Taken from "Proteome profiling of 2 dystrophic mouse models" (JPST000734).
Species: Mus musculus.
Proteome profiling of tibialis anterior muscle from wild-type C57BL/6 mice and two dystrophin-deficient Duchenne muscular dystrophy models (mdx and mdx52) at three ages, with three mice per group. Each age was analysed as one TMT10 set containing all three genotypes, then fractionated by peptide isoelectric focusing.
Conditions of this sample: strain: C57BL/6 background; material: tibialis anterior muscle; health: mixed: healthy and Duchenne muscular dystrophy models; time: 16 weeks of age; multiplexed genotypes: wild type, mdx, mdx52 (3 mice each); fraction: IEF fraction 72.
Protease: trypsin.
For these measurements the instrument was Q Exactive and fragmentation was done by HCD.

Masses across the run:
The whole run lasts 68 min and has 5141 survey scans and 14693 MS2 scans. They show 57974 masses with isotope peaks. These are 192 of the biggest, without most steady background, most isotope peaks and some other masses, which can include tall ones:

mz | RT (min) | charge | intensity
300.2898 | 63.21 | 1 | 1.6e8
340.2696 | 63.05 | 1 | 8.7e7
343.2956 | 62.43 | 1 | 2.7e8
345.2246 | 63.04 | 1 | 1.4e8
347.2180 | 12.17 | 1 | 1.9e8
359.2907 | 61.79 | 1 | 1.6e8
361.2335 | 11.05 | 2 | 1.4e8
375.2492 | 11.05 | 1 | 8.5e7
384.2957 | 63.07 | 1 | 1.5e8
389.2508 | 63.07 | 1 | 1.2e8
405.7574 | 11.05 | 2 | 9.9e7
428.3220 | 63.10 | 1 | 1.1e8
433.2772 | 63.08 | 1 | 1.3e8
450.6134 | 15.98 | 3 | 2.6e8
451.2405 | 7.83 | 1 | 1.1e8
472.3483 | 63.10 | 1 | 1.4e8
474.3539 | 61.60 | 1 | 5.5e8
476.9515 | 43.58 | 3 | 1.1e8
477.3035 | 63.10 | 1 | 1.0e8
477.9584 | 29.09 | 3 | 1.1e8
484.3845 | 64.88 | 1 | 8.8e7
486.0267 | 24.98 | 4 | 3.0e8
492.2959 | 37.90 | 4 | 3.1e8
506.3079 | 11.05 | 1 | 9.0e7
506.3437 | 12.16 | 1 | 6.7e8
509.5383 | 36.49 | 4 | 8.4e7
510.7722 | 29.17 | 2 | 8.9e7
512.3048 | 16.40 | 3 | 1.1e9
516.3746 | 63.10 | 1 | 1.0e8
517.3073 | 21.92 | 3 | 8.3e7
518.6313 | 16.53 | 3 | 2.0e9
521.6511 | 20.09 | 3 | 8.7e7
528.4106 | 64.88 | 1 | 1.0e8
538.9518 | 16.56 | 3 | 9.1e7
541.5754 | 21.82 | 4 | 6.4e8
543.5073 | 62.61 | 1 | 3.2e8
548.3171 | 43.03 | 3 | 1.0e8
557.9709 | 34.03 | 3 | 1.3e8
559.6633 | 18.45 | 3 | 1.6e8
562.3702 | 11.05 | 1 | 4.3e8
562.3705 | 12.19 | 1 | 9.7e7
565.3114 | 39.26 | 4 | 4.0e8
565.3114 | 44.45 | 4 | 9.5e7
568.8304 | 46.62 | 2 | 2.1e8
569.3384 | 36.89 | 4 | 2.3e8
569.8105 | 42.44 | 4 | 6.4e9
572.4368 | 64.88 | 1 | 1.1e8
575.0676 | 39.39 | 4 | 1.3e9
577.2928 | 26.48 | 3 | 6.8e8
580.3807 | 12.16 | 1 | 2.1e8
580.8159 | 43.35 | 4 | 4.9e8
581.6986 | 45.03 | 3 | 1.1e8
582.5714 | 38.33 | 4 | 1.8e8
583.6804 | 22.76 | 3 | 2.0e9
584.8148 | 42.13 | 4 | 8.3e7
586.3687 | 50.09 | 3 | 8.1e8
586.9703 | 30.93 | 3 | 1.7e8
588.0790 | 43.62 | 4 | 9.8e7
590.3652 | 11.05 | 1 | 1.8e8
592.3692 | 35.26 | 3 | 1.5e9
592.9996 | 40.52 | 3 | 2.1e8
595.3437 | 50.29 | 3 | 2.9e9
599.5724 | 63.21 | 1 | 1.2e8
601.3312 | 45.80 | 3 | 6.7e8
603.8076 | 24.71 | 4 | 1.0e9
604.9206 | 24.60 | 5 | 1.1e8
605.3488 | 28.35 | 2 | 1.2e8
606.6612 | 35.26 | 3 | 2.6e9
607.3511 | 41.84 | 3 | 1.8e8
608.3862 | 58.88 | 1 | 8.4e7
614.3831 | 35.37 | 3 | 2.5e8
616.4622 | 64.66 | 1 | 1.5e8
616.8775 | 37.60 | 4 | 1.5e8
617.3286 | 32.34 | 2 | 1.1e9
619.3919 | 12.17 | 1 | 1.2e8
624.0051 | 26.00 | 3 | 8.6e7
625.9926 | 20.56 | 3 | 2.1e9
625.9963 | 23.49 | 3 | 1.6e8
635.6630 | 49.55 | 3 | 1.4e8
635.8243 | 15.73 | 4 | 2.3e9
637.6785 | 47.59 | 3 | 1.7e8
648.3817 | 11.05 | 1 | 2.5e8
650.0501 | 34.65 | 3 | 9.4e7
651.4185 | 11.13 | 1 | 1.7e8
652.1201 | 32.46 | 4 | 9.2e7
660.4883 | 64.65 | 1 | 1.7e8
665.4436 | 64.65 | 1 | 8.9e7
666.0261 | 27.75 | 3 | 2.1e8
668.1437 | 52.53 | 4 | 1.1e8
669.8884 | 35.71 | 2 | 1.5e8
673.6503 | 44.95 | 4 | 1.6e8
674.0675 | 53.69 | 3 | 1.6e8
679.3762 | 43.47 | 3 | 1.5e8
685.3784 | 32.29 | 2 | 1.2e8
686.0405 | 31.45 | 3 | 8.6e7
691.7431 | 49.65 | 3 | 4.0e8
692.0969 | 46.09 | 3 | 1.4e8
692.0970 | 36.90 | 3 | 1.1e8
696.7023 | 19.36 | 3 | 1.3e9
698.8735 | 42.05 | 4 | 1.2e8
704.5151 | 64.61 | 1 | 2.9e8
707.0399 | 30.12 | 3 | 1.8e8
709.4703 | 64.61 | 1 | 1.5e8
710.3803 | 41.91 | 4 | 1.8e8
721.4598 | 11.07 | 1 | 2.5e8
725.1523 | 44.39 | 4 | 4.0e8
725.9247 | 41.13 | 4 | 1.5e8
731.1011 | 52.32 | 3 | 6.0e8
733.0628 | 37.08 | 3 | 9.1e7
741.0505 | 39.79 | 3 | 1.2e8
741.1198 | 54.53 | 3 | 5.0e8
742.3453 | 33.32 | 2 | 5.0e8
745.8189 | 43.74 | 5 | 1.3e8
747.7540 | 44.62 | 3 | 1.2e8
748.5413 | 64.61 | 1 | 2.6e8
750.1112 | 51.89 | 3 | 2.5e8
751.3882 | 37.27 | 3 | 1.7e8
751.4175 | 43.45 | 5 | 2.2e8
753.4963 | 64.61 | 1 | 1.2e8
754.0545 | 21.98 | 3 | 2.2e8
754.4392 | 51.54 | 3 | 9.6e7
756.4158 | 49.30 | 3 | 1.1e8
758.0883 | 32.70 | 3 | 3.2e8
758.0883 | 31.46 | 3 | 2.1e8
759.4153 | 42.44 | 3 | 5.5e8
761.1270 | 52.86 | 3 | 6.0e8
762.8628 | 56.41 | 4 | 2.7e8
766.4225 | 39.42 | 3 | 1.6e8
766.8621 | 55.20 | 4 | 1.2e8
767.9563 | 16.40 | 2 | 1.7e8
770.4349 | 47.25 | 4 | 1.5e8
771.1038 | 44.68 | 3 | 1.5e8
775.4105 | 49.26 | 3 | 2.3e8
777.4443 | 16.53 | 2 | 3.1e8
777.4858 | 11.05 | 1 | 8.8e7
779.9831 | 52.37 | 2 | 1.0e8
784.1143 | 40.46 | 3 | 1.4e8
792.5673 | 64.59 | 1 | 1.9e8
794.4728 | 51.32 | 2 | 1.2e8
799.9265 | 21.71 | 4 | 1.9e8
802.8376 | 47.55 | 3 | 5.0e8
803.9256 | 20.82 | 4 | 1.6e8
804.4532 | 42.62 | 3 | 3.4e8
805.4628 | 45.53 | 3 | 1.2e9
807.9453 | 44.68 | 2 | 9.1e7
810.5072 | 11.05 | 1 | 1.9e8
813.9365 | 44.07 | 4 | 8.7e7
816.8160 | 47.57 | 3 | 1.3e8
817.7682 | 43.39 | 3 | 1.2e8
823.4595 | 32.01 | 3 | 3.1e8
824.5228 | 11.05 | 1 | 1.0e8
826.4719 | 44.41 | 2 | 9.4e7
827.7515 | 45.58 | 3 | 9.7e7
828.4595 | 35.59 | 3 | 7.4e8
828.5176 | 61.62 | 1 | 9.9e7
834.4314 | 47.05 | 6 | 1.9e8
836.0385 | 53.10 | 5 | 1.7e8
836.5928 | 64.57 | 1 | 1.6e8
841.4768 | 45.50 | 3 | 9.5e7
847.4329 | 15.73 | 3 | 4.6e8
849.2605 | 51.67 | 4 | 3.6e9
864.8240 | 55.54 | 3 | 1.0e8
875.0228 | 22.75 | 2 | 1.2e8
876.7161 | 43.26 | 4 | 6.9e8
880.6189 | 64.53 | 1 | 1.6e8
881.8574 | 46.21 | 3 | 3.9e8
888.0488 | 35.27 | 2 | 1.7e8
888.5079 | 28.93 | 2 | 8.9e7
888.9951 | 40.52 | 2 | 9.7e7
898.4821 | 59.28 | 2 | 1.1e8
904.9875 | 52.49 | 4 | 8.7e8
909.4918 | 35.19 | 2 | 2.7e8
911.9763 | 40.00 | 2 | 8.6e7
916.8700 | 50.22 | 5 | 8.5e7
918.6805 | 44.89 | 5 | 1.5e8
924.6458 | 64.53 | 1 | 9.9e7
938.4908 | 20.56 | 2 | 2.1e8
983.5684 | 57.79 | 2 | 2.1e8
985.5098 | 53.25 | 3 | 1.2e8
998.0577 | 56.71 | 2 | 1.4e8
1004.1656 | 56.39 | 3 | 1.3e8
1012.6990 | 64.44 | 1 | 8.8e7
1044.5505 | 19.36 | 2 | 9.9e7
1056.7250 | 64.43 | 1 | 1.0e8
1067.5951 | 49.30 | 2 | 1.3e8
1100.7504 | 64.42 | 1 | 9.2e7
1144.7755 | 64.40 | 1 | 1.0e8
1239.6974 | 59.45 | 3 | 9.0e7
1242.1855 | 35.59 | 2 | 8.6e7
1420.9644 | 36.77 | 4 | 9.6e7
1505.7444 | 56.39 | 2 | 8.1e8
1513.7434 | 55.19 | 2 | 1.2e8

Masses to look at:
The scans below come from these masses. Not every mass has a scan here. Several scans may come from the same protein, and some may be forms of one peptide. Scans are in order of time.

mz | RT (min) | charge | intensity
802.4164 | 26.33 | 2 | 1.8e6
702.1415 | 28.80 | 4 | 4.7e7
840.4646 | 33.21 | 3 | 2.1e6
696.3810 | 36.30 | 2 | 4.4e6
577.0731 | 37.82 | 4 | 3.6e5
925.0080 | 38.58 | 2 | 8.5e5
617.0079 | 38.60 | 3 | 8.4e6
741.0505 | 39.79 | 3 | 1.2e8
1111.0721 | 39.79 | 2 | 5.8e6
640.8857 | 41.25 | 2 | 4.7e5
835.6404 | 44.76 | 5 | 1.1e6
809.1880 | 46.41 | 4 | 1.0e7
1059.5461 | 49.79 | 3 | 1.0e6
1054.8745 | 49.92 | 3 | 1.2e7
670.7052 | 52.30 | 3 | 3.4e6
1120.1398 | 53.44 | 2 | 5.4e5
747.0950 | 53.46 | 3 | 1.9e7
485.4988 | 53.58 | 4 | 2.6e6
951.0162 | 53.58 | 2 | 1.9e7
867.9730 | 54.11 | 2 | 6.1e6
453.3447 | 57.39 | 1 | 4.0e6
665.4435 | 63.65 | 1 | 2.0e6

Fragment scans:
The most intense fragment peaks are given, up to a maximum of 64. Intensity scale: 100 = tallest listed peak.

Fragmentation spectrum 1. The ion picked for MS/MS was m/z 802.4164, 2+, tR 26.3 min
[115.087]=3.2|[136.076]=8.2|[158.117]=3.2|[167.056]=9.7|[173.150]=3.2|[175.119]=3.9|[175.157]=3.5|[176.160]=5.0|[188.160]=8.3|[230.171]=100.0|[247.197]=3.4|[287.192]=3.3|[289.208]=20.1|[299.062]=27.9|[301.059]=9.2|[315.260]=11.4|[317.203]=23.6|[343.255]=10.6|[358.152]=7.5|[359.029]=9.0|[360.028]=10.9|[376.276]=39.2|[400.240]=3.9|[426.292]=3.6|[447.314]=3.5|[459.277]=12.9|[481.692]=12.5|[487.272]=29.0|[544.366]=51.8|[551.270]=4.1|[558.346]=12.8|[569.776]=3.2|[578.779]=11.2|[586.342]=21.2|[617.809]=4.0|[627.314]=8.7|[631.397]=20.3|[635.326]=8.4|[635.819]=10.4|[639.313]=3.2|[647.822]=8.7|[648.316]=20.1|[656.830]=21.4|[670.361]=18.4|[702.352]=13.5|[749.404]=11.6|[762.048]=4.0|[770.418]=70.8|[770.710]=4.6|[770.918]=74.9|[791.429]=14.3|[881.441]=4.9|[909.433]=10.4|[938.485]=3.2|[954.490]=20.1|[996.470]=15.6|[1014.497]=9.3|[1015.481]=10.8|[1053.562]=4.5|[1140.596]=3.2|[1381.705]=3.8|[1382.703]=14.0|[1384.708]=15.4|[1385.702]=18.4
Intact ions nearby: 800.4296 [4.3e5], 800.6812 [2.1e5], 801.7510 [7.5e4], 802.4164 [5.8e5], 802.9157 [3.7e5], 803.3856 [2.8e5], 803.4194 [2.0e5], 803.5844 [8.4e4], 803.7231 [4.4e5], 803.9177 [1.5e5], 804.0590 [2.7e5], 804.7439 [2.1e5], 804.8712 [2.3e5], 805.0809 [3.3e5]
Leading candidate: [+229.1629]-SM[+15.9949]SVYC[+57.0215]SPAK[+229.1629]
Confidence: confident, 99%
Peak identities:
136.076: Y immonium
230.171: cleaved tag
289.208: a1
317.203: b1
376.276: y1
400.240: b2-CH4SO
447.314: y2
487.272: b3-CH4SO
544.366: y3
551.270: b3
586.342: b4-CH4SO
631.397: y4
749.404: b5-CH4SO
770.418: p-CH4SO^2
770.918: p-CH4SO^2+i
791.429: y5
909.433: b6-CH4SO
954.490: y6
996.470: b7-CH4SO
1053.562: y7
1140.596: y8

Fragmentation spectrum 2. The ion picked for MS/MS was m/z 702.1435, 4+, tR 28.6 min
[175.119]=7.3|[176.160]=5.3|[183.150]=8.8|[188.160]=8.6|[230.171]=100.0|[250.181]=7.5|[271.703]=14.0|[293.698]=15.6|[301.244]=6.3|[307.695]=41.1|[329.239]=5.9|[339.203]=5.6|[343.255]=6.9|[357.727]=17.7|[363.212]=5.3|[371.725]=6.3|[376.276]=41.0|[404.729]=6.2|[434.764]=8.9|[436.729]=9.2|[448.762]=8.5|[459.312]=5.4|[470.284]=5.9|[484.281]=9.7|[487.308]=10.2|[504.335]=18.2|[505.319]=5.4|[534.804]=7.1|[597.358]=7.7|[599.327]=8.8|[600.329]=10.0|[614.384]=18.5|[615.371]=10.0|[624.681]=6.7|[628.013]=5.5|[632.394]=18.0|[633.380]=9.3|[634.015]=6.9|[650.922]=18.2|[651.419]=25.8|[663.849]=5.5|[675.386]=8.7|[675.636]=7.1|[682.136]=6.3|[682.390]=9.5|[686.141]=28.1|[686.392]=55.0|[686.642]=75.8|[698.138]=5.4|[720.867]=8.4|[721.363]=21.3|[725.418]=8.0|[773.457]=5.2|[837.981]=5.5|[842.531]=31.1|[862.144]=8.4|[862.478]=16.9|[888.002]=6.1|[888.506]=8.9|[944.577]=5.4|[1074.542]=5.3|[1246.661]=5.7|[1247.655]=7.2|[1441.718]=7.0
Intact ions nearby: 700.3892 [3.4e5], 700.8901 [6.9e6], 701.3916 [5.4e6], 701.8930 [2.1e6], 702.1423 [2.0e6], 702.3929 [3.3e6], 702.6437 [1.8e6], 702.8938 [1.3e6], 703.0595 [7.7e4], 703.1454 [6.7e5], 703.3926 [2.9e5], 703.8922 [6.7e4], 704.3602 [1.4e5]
Leading candidate: [+229.1629]-IRDQM[+15.9949]AATEQ[+0.9840]DK[+229.1629]TPLQQK[+229.1629]
Confidence: possible, 55%
Other contenders: [+229.1629]-IRDQM[+15.9949]AATEQDK[+229.1629]TPLQQK[+229.1629] selected as M+1 [possible, 40%]
Peak identities (best match):
230.171: cleaved tag
250.181: b2^2
307.695: b3^2
339.203: int PLQ
343.255: b1
363.212: b4-NH3^2
371.725: b4^2
376.276: y1
436.729: b5-NH3^2
487.308: y2-NH3
504.335: y2
597.358: b3-NH3
614.384: b3
615.371: y3-NH3
632.394: y3
650.922: y7^2
651.419: y7^2+i
686.141: p-CH4SO^4
686.392: p-CH4SO^4+i
686.642: p-CH4SO^4+2i
725.418: b4-NH3
842.531: y5
888.002: y11^2
888.506: y11^2+i
1441.718: b11-CH4SO

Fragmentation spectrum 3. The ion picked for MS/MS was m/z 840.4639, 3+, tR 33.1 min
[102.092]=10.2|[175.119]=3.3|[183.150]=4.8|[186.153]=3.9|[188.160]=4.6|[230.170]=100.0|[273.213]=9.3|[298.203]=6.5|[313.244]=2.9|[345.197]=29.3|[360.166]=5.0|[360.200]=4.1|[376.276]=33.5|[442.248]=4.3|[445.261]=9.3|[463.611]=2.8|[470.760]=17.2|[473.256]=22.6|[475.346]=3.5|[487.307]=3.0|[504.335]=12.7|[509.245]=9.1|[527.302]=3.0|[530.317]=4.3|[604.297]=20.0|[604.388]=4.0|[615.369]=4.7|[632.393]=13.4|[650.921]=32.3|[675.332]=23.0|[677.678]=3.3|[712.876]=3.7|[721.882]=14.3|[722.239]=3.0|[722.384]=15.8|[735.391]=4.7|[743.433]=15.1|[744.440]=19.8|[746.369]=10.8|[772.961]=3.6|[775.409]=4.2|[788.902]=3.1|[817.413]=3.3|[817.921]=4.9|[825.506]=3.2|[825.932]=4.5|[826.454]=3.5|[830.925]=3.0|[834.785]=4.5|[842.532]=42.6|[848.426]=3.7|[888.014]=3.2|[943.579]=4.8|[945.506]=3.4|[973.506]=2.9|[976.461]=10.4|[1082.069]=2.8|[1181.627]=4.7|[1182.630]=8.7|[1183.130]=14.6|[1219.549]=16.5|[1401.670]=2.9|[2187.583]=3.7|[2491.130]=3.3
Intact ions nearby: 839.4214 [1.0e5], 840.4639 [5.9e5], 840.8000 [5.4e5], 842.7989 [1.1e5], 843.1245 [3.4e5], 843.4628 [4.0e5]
Leading candidate: [+229.1629]-DQMAATEQDK[+229.1629]TPLQQK[+229.1629]
Confidence: confident, 99%
Peak identities:
230.170: cleaved tag
345.197: b1
376.276: y1
445.261: a2
473.256: b2
487.307: y2-NH3
504.335: y2
604.297: b3
615.369: y3-NH3
632.393: y3
650.921: y7^2
675.332: b4
746.369: b5
788.902: b10^2
825.506: y5-NH3
830.925: b11-NH3^2
834.785: p-NH3^3
842.532: y5
943.579: y6
976.461: b7
1219.549: b9

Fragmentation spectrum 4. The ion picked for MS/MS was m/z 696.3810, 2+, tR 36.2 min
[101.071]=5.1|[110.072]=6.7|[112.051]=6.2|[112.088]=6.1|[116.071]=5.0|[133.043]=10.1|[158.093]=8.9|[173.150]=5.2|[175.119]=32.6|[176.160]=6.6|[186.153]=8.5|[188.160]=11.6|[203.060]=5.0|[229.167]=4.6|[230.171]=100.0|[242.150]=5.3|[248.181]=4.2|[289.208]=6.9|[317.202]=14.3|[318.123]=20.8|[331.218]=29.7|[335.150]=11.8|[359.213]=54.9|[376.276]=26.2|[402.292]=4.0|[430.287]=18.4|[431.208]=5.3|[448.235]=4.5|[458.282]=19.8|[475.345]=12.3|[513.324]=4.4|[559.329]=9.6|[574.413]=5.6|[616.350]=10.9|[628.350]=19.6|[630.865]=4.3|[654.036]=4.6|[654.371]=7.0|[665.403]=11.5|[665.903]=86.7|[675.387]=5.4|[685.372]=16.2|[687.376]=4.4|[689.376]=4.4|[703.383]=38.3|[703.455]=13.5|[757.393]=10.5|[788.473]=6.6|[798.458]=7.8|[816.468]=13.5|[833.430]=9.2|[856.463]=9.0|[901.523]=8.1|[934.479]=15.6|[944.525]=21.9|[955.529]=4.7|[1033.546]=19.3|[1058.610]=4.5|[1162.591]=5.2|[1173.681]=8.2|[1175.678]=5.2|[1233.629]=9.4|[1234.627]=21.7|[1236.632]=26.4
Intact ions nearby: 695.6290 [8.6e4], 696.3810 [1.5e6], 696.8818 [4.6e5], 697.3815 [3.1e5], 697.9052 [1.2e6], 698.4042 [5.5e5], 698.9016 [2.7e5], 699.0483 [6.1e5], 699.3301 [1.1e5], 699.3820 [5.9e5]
Leading candidate: [+229.1629]-EVTGSIQLC[+57.0215]R
Confidence: confident, 99%
Peak identities:
101.071: Q immonium
112.088: R-NH3 immonium
133.043: C(cam) immonium
158.093: y1-NH3
175.119: y1
230.171: cleaved tag
242.150: int IQ
318.123: y2-NH3
331.218: a1
335.150: y2
359.213: b1
430.287: a2
431.208: y3-NH3
448.235: y3
458.282: b2
559.329: b3
616.350: b4
675.387: a5
685.372: b5-H2O
687.376: p-H2O^2
689.376: y5
703.383: b5
788.473: a6
798.458: b6-H2O
816.468: b6
833.430: y7
934.479: y8
944.525: b7
1033.546: y9

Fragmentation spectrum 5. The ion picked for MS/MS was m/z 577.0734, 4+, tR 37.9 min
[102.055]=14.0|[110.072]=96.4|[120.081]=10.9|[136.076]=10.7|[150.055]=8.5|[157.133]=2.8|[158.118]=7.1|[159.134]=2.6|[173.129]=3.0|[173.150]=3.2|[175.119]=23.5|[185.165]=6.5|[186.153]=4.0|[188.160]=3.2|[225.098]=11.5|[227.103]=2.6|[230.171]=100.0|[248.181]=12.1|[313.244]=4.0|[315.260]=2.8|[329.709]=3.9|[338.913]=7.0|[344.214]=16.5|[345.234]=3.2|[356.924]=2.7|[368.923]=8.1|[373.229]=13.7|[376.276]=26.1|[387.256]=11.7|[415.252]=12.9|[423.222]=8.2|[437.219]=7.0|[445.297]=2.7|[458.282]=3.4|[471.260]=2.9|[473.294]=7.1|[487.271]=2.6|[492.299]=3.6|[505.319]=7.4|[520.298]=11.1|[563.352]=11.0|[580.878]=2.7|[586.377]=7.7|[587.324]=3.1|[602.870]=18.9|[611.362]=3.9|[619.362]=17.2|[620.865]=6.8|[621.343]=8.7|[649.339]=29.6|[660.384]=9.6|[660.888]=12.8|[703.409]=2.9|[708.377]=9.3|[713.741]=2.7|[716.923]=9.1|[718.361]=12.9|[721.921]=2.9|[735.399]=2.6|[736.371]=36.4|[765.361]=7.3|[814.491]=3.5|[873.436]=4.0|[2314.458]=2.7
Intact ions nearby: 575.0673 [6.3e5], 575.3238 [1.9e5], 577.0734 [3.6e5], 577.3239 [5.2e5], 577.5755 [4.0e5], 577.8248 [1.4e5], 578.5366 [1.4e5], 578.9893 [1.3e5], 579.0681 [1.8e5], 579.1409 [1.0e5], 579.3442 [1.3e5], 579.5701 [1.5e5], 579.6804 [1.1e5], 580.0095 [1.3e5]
Leading candidate: [+229.1629]-E[+14.0157]FESHLDK[+229.1629]LDNEK[+229.1629]
Confidence: probable, 90%
Peak identities:
102.055: E immonium
110.072: H immonium
120.081: F immonium
225.098: int SH
230.171: cleaved tag
345.234: a1
373.229: b1
376.276: y1
437.219: b5^2
445.297: int DK[+229.1629]-CO
473.294: int DK[+229.1629]
492.299: a2
505.319: y2
520.298: b2
586.377: int LDK[+229.1629]
602.870: y6^2
619.362: y3
621.343: a3
649.339: b3
660.384: y7^2
660.888: y7^2+i
708.377: a4
716.923: y8^2
718.361: b4-H2O
736.371: b4
873.436: b5

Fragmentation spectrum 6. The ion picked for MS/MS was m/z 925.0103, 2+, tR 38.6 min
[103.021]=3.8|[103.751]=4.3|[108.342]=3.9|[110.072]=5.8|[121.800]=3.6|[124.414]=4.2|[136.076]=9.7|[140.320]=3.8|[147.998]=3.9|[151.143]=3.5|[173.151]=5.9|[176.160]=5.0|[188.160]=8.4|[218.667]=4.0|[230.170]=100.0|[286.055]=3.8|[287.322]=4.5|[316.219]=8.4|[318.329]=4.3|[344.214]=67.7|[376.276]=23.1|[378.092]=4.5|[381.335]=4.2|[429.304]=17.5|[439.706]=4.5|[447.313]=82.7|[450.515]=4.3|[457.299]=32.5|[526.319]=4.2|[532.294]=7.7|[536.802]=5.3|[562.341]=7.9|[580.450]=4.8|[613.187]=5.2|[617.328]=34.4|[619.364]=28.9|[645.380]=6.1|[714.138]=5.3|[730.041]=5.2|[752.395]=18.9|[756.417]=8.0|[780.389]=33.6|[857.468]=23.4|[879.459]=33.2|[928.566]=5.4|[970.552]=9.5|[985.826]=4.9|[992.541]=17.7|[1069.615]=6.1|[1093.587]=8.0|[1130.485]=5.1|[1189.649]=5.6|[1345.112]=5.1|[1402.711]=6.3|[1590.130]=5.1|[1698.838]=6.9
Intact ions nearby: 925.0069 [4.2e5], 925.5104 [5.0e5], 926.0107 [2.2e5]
Leading candidate: [+229.1629]-NIC[+57.0215]YVITHGDAK[+229.1629]
Confidence: confident, 99%
Peak identities:
110.072: H immonium
136.076: Y immonium
230.170: cleaved tag
316.219: a1
344.214: b1
376.276: y1
429.304: a2
447.313: y2
457.299: b2
562.341: y3
617.328: b3
619.364: y4
752.395: a4
756.417: y5
780.389: b4
857.468: y6
879.459: b5
970.552: y7
992.541: b6
1069.615: y8
1093.587: b7
1402.711: b10

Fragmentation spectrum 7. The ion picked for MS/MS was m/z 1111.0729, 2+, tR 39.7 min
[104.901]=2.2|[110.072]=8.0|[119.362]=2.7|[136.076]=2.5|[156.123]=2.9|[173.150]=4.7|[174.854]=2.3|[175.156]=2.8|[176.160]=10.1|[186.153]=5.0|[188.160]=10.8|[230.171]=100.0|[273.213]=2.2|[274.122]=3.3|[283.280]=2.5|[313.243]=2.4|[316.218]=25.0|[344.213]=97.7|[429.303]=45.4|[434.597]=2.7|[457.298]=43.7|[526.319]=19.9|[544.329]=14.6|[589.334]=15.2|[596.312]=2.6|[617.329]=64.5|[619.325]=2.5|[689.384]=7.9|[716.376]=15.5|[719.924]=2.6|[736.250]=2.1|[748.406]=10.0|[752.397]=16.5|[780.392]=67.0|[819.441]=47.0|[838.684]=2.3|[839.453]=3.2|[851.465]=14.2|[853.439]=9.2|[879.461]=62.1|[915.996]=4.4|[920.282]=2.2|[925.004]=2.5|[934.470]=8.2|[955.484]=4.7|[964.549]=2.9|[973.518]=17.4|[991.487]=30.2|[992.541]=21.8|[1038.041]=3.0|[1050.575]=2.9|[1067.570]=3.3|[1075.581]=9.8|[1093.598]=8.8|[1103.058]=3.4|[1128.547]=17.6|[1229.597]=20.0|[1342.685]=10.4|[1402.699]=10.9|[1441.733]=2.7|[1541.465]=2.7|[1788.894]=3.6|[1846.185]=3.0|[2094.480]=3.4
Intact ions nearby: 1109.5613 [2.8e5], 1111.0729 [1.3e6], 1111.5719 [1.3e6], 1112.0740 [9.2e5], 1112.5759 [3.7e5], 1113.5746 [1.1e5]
Compared with scan 6, the neutral mass is about 372.13 Da heavier. Shared peaks include scan 6's b1, b2, b3, b4, b5, b6, b7 and b10. Shifted by that mass: scan 6's y1 to 748.406 (y4 here), y2 to 819.441 (y5 here), y3 to 934.470 (y6 here), y4 to 991.487 (y7 here), y5 to 1128.547 (y8 here).
Leading candidate: [+229.1629]-NIC[+57.0215]YVITHGDAK[+229.1629]DQE
Confidence: confident, 99%
Peak identities:
110.072: H immonium
136.076: Y immonium
230.171: cleaved tag
274.122: int IC[+57.0215]
316.218: a1
344.213: b1
429.303: a2
457.298: b2
544.329: int DAK[+229.1629]
589.334: a3
617.329: b3
748.406: y4
752.397: a4
780.392: b4
819.441: y5
851.465: a5
879.461: b5
915.996: b12^2
934.470: y6
964.549: a6
973.518: b13^2
991.487: y7
992.541: b6
1075.581: b7-H2O
1093.598: b7
1128.547: y8
1229.597: y9
1342.685: y10
1402.699: b10

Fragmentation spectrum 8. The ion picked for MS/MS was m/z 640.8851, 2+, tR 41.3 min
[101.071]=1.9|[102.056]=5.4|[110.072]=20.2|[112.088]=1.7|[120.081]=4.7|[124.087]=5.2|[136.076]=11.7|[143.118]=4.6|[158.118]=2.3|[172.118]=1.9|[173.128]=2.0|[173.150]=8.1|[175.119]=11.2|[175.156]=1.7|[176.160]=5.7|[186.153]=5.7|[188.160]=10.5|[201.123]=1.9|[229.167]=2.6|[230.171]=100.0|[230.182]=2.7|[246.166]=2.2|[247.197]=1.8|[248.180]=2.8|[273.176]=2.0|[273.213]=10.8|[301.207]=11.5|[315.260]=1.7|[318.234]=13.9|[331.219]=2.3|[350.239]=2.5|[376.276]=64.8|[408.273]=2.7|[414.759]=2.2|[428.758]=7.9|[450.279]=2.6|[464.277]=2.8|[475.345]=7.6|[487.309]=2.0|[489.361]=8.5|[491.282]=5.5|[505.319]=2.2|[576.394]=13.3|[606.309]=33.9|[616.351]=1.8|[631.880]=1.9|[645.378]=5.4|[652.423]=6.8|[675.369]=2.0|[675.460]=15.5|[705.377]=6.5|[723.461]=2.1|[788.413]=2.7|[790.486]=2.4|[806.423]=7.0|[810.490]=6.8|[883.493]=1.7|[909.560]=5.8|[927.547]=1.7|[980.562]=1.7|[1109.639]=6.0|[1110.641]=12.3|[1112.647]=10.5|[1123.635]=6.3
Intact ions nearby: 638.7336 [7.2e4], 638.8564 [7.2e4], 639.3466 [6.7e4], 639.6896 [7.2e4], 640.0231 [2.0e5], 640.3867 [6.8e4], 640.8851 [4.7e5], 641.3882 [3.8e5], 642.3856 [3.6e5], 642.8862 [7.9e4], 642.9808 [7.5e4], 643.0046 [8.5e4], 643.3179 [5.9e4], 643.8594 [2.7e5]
Leading candidate: [+229.1629]-AW[+3.9949]DVTVK[+229.1629]
Confidence: probable, 90%
Peak identities:
230.171: cleaved tag
273.213: a1
301.207: b1
376.276: y1
475.345: y2
491.282: b2
576.394: y3
606.309: b3
631.880: p-H2O^2
675.460: y4
705.377: b4
788.413: b5-H2O
790.486: y5
806.423: b5
980.562: y6

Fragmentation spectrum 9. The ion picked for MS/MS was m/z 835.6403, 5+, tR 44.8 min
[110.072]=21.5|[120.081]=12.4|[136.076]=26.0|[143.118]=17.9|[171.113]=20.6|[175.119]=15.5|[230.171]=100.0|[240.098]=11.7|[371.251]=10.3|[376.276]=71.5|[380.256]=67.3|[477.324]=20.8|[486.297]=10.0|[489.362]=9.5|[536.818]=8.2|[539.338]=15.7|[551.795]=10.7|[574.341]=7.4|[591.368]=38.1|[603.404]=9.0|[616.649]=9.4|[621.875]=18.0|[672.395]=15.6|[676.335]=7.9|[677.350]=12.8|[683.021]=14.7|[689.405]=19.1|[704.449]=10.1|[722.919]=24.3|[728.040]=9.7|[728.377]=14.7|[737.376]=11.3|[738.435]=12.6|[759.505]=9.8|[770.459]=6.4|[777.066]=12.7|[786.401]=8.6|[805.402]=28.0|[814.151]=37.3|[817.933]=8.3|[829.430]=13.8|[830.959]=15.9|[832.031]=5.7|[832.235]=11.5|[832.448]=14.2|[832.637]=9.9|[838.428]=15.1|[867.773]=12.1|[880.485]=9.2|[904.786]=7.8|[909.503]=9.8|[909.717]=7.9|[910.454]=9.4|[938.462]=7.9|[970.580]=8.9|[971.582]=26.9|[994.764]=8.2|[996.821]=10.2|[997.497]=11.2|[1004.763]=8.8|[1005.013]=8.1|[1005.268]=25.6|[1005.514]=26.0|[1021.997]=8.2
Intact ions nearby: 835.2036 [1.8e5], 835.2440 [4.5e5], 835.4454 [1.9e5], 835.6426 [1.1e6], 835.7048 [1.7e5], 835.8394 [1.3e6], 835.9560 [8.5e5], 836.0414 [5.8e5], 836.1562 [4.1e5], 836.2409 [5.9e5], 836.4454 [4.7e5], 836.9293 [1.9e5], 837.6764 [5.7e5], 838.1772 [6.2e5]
Leading candidate: [+229.1629]-ME[+14.0157]AAHSK[+229.1629]STE[+14.0157]EC[+57.0215]LSYFGVSETTGLTPDQVK[+229.1629]R
Confidence: unlikely, 10%
Other contenders: [+229.1629]-ME[+14.0157]AAHSK[+229.1629]STEE[+14.0157]C[+57.0215]LSYFGVSETTGLTPDQVK[+229.1629]R [unlikely, 10%]; [+229.1629]-MEAAHSK[+229.1629]STE[+14.0157]E[+14.0157]C[+57.0215]LSYFGVSETTGLTPDQVK[+229.1629]R [unlikely, 10%]
Peak identities (best match):
110.072: H immonium
120.081: F immonium
136.076: Y immonium
175.119: y1
230.171: cleaved tag
380.256: y4^2
486.297: y6^2
536.818: y7^2
616.649: b12^3
621.875: y9^2
672.395: y10^2
689.405: int K[+229.1629]STE[+14.0157]
722.919: y11^2
759.505: y4
830.959: y13^2
832.031: p-H2O^5
832.235: p-NH3^5
867.773: b19^3
880.485: y14^2
971.582: y6

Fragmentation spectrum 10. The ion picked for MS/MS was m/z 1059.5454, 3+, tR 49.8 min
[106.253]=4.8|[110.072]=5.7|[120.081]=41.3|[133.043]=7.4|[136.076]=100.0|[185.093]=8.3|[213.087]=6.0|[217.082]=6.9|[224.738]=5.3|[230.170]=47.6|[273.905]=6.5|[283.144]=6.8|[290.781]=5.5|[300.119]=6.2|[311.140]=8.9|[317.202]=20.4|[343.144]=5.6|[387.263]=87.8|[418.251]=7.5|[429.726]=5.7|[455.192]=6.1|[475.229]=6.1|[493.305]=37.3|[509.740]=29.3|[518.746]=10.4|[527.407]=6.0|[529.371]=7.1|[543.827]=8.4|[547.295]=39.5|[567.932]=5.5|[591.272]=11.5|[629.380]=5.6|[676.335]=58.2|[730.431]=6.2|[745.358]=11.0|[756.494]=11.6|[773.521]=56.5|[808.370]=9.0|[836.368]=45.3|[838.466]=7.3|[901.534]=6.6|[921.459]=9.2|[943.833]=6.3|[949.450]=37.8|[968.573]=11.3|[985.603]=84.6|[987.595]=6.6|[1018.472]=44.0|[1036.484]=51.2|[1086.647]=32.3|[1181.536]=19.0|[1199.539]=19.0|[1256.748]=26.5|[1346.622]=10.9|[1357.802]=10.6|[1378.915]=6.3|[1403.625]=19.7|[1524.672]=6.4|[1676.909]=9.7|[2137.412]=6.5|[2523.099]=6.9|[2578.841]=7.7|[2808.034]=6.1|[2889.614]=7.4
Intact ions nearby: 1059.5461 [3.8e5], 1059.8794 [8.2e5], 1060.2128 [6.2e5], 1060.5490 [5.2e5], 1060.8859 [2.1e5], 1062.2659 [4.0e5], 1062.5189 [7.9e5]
Leading candidate: [+229.1629]-STEEC[+57.0215]LSYFGVSETTGLTPDQVK[+229.1629]R[+14.0157]
Confidence: probable, 85%
Peak identities:
120.081: F immonium
133.043: C(cam) immonium
136.076: Y immonium
185.093: int PD-CO
213.087: int PD
217.082: int SE
230.170: cleaved tag
283.144: int YF-CO
311.140: int YF
317.202: b1
387.263: y4^2
418.251: b2
455.192: int SYFG
493.305: y6^2
529.371: y2-NH3
543.827: y7^2
547.295: b3
676.335: b4
756.494: y4-NH3
773.521: y4
808.370: a5
836.368: b5
921.459: a6
949.450: b6
968.573: y6-NH3
985.603: y6
1018.472: b7-H2O
1036.484: b7
1086.647: y7
1181.536: b8-H2O
1199.539: b8
1256.748: y9
1346.622: b9
1357.802: y10
1403.625: b10

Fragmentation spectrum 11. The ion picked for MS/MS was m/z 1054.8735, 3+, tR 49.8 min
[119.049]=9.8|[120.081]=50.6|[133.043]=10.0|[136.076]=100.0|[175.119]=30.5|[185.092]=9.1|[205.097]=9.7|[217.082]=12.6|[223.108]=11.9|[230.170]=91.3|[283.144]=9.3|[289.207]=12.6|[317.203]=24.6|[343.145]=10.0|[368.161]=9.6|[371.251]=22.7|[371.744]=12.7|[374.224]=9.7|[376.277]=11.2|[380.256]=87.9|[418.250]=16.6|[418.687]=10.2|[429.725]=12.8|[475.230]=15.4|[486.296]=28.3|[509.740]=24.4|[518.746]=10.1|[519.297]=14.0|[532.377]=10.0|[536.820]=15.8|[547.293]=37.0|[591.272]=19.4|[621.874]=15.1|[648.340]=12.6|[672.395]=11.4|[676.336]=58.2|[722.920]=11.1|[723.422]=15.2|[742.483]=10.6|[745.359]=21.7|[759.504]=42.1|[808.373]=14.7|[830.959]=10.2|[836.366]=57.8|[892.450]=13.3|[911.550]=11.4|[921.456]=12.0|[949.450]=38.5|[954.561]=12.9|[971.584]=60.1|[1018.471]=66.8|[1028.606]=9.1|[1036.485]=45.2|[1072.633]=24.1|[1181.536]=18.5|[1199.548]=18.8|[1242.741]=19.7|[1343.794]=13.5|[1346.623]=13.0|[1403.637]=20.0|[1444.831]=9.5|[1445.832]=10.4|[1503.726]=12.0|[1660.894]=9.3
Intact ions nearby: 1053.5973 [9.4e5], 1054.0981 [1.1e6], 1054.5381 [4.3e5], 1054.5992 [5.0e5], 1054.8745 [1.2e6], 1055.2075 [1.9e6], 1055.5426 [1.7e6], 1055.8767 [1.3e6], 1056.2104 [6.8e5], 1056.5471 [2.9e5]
Relative to scan 10, this peptide measures about 14.02 Da lighter. Recurring here: that scan's b3, b4, b5, b6, b7, b8, b9 and b10. Shifted by that mass, divided by the ion's charge: that scan's y4 to 759.504, y4^2 to 380.256, y6 to 971.584, y6^2 to 486.296, y7 to 1072.633.
Leading candidate: [+229.1629]-STEEC[+57.0215]LSYFGVSETTGLTPDQVK[+229.1629]R
Confidence: confident, 99%
Peak identities:
120.081: F immonium
133.043: C(cam) immonium
136.076: Y immonium
175.119: y1
205.097: int FG
217.082: int SE
230.170: cleaved tag
289.207: a1
317.203: b1
368.161: int YFG
371.744: y4-NH3^2
380.256: y4^2
418.250: b2
486.296: y6^2
519.297: a3
532.377: y2
536.820: y7^2
547.293: b3
621.874: y9^2
648.340: a4
672.395: y10^2
676.336: b4
722.920: y11^2
723.422: y11^2+i
742.483: y4-NH3
759.504: y4
808.373: a5
830.959: y13^2
836.366: b5
921.456: a6
949.450: b6
954.561: y6-NH3
971.584: y6
1018.471: b7-H2O
1036.485: b7
1072.633: y7
1181.536: b8-H2O
1199.548: b8
1242.741: y9
1343.794: y10
1346.623: b9
1403.637: b10
1444.831: y11
1445.832: y11+i

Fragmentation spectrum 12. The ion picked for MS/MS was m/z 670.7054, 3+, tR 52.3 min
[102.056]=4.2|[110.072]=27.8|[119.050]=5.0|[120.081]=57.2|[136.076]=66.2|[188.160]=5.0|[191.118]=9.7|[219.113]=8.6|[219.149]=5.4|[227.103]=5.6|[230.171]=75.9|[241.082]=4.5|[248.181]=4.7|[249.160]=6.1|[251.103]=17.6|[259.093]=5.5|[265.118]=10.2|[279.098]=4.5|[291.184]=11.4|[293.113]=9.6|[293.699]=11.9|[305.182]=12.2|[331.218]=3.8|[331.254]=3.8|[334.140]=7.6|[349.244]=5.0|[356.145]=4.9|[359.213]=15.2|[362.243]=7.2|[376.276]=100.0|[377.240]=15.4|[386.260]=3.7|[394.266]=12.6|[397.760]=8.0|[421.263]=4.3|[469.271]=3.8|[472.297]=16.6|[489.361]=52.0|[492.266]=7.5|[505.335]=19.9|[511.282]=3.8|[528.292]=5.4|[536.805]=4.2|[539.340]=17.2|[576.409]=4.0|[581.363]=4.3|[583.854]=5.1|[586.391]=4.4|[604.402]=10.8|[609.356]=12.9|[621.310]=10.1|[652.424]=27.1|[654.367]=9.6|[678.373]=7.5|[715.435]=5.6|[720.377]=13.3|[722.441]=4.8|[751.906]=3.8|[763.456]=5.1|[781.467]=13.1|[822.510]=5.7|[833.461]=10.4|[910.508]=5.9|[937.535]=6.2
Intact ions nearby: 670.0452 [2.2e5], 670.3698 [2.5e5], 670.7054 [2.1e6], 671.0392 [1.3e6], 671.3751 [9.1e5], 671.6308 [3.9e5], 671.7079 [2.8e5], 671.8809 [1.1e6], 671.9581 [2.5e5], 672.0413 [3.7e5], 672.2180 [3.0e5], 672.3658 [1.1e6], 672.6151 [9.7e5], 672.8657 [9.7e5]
Leading candidate: FK[+229.1629]VFADYEEYIK[+229.1629]
Confidence: confident, 99%
Peak identities:
102.056: E immonium
120.081: F immonium
136.076: Y immonium
191.118: int FA-CO
219.113: int FA
230.171: cleaved tag
241.082: int EE-H2O
251.103: int DY-CO
259.093: int EE
265.118: int YE-CO
279.098: int DY
293.113: int YE
293.699: b3-H2O^2
334.140: int FAD
376.276: y1
469.271: b6^2
489.361: y2
505.335: b2
576.409: a3
586.391: b3-H2O
604.402: b3
652.424: y3
763.456: y4-H2O
781.467: y4
822.510: b5
910.508: y5
937.535: b6

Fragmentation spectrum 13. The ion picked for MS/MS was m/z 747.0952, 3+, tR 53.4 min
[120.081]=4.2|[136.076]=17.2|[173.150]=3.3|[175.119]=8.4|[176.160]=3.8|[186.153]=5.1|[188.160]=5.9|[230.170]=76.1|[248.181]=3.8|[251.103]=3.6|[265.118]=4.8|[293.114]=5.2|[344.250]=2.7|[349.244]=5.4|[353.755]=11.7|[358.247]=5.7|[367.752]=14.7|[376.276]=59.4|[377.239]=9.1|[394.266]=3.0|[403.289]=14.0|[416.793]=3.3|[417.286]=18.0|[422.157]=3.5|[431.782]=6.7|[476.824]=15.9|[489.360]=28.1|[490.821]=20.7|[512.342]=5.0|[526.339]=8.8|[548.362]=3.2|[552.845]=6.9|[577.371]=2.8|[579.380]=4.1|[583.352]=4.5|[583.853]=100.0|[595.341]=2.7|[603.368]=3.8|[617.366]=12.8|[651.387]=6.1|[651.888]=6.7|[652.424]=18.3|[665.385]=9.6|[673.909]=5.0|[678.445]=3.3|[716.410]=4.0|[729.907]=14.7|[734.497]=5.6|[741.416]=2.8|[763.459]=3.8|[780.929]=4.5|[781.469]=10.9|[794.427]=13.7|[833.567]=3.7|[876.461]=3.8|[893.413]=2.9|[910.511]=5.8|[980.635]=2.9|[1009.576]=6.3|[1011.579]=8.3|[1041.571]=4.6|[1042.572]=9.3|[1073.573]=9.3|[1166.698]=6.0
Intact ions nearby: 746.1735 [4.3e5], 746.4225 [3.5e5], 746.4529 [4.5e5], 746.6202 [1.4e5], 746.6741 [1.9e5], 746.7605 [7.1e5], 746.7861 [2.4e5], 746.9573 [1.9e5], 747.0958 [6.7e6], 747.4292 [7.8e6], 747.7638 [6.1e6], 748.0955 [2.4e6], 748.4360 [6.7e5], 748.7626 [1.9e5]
Relative to scan 12, this peptide measures about 229.17 Da heavier. Recurring here: that scan's y1, y2, y3, y4 and y5. Shifted by that mass, divided by the ion's charge: that scan's b2 to 734.497, b3 to 833.567, b6 to 1166.698, b6^2 to 583.853.
Leading candidate: [+229.1629]-FK[+229.1629]VFADYEEYIK[+229.1629]
Confidence: confident, 99%
Peak identities:
120.081: F immonium
136.076: Y immonium
230.170: cleaved tag
265.118: int YE-CO
293.114: int YE
349.244: a1
367.752: b2^2
376.276: y1
377.239: b1
417.286: b3^2
422.157: int YEE
489.360: y2
490.821: b4^2
526.339: b5^2
583.853: b6^2
652.424: y3
665.385: b7^2
729.907: b8^2
734.497: b2
741.416: p-NH3^3
763.459: y4-H2O
781.469: y4
794.427: b9^2
833.567: b3
910.511: y5
980.635: b4
1073.573: y6
1166.698: b6

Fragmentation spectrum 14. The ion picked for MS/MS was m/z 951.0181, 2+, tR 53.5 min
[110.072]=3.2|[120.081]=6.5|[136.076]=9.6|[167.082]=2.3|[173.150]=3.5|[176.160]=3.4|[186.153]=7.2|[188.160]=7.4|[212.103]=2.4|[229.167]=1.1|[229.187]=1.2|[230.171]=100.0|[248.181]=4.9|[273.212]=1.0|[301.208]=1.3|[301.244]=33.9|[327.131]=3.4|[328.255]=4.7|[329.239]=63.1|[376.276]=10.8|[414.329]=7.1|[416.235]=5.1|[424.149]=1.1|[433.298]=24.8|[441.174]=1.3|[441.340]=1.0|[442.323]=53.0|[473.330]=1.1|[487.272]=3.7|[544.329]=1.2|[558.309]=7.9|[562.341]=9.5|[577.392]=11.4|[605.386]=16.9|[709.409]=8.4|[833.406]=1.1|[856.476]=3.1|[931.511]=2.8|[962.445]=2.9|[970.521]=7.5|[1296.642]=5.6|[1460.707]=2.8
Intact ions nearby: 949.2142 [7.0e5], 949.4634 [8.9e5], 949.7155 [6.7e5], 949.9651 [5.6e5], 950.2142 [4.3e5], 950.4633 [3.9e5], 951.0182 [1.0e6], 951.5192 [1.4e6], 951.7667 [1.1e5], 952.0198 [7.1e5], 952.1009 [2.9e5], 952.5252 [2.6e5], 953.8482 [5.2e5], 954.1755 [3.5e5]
Leading candidate: [+229.1629]-VLYPNDNFFEGK[+229.1629]
Confidence: confident, 99%
Peak identities:
120.081: F immonium
136.076: Y immonium
212.103: int PN
230.171: cleaved tag
301.244: a1
327.131: int PND
329.239: b1
376.276: y1
414.329: a2
433.298: y2
441.174: int PNDN
442.323: b2
544.329: y3-H2O
562.341: y3
577.392: a3
605.386: b3
709.409: y4
856.476: y5
931.511: b6
970.521: y6
1296.642: y9

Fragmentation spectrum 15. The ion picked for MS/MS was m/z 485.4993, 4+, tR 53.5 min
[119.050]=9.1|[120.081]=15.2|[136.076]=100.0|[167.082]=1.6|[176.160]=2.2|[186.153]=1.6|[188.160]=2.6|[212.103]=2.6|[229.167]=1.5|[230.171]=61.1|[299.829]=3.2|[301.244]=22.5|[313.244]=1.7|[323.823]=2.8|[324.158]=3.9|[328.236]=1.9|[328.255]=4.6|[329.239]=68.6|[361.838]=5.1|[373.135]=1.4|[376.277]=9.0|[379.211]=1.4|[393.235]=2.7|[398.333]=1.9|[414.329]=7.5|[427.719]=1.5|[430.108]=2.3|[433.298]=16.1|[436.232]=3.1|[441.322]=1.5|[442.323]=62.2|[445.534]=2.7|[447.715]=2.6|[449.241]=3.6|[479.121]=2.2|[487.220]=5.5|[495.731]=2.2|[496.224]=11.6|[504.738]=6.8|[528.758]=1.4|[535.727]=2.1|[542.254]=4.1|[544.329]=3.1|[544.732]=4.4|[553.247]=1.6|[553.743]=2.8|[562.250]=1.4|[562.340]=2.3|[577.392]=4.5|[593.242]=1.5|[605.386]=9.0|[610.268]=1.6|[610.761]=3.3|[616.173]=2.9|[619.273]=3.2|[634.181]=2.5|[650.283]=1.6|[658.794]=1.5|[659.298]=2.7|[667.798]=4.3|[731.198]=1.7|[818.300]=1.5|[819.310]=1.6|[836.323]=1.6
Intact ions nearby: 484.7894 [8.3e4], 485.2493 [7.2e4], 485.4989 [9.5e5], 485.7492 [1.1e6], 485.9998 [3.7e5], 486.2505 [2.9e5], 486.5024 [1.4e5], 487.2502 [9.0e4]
Leading candidate: no confident match

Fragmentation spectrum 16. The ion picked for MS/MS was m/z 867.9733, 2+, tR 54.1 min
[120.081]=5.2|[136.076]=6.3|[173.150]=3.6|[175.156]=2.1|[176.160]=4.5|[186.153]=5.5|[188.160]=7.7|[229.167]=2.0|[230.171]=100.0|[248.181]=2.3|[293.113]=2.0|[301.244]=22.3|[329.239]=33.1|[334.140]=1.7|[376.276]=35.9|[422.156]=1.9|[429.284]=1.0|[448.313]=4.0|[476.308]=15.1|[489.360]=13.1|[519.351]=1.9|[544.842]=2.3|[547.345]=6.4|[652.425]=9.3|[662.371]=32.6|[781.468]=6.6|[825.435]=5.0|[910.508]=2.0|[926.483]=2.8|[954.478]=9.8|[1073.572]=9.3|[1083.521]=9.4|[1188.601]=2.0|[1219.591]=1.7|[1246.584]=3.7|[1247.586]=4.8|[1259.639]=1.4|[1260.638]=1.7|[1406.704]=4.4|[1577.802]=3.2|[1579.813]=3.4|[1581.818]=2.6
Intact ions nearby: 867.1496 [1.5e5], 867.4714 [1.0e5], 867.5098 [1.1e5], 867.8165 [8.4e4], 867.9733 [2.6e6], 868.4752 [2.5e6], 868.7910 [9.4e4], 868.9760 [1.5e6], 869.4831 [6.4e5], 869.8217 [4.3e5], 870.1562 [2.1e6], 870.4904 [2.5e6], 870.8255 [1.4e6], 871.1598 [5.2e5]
Relative to scan 12, this peptide measures about 275.16 Da lighter. Shared peaks include scan 12's y1, y2, y3, y4 and y5. Moved by the same mass: scan 12's b3 to 329.239 (b1 here), b5 to 547.345 (b3 here), b6 to 662.371 (b4 here).
Leading candidate: [+229.1629]-VFADYEEYIK[+229.1629]
Confidence: confident, 99%
Peak identities:
120.081: F immonium
136.076: Y immonium
230.171: cleaved tag
293.113: int YE
301.244: a1
329.239: b1
334.140: int FAD
376.276: y1
422.156: int YEE
448.313: a2
476.308: b2
489.360: y2
519.351: a3
547.345: b3
652.425: y3
662.371: b4
781.468: y4
825.435: b5
910.508: y5
926.483: a6
954.478: b6
1073.572: y6
1083.521: b7
1188.601: y7
1246.584: b8
1247.586: b8+i
1259.639: y8
1260.638: y8+i
1406.704: y9

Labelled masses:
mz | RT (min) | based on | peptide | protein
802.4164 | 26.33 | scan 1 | [+229.1629]-SM[+15.9949]SVYC[+57.0215]SPAK[+229.1629] | Atp2a1
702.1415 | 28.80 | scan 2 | [+229.1629]-IRDQM[+15.9949]AATEQ[+0.9840]DK[+229.1629]TPLQQK[+229.1629] (uncertain) | Atp2a1
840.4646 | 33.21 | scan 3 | [+229.1629]-DQMAATEQDK[+229.1629]TPLQQK[+229.1629] | Atp2a1
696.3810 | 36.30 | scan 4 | [+229.1629]-EVTGSIQLC[+57.0215]R | Atp2a1
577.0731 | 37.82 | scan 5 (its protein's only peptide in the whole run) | [+229.1629]-E[+14.0157]FESHLDK[+229.1629]LDNEK[+229.1629] | Smyd2 (rests on one peptide)
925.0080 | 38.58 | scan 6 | [+229.1629]-NIC[+57.0215]YVITHGDAK[+229.1629] | Myl11
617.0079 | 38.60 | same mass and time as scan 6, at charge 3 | [+229.1629]-NIC[+57.0215]YVITHGDAK[+229.1629] | Myl11
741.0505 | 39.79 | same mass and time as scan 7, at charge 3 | [+229.1629]-NIC[+57.0215]YVITHGDAK[+229.1629]DQE | Myl11
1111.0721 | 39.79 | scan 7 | [+229.1629]-NIC[+57.0215]YVITHGDAK[+229.1629]DQE | Myl11
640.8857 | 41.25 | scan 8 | [+229.1629]-AW[+3.9949]DVTVK[+229.1629] | Pygm
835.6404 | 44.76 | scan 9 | [+229.1629]-ME[+14.0157]AAHSK[+229.1629]STE[+14.0157]EC[+57.0215]LSYFGVSETTGLTPDQVK[+229.1629]R (only a guess) | Atp2a1, if the peptide is right
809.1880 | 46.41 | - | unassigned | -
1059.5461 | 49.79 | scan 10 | [+229.1629]-STEEC[+57.0215]LSYFGVSETTGLTPDQVK[+229.1629]R[+14.0157] | Atp2a1
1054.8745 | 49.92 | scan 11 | [+229.1629]-STEEC[+57.0215]LSYFGVSETTGLTPDQVK[+229.1629]R | Atp2a1
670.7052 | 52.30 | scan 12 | FK[+229.1629]VFADYEEYIK[+229.1629] | Pygm
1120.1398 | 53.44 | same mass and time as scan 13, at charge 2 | [+229.1629]-FK[+229.1629]VFADYEEYIK[+229.1629] | Pygm
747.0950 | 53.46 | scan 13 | [+229.1629]-FK[+229.1629]VFADYEEYIK[+229.1629] | Pygm
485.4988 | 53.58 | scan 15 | unassigned | -
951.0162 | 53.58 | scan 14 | [+229.1629]-VLYPNDNFFEGK[+229.1629] | Pygm (or a close relative)
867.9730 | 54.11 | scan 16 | [+229.1629]-VFADYEEYIK[+229.1629] | Pygm
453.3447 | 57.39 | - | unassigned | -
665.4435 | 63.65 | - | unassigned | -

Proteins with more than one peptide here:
- Scans 1, 2, 3, 4, 10 and 11: 5 peptides of Sarcoplasmic/endoplasmic reticulum calcium ATPase 1 (Atp2a1, Q8R429). These scans cover residues 8-31, 235-252, 493-502 and 606-615 of its 994 residues. Scan 9 may belong here too.
- Scans 6 and 7: 2 peptides of Myosin regulatory light chain 11 (Myl11, P97457). These scans cover residues 155-169 of its 169 residues.
- Scans 8, 12, 13, 14 and 16: 4 peptides of Glycogen phosphorylase, muscle form (Pygm, Q9WUB3). These scans cover residues 279-290, 365-371 and 772-783 of its 842 residues. 1 of the peptides could also come from a close relative.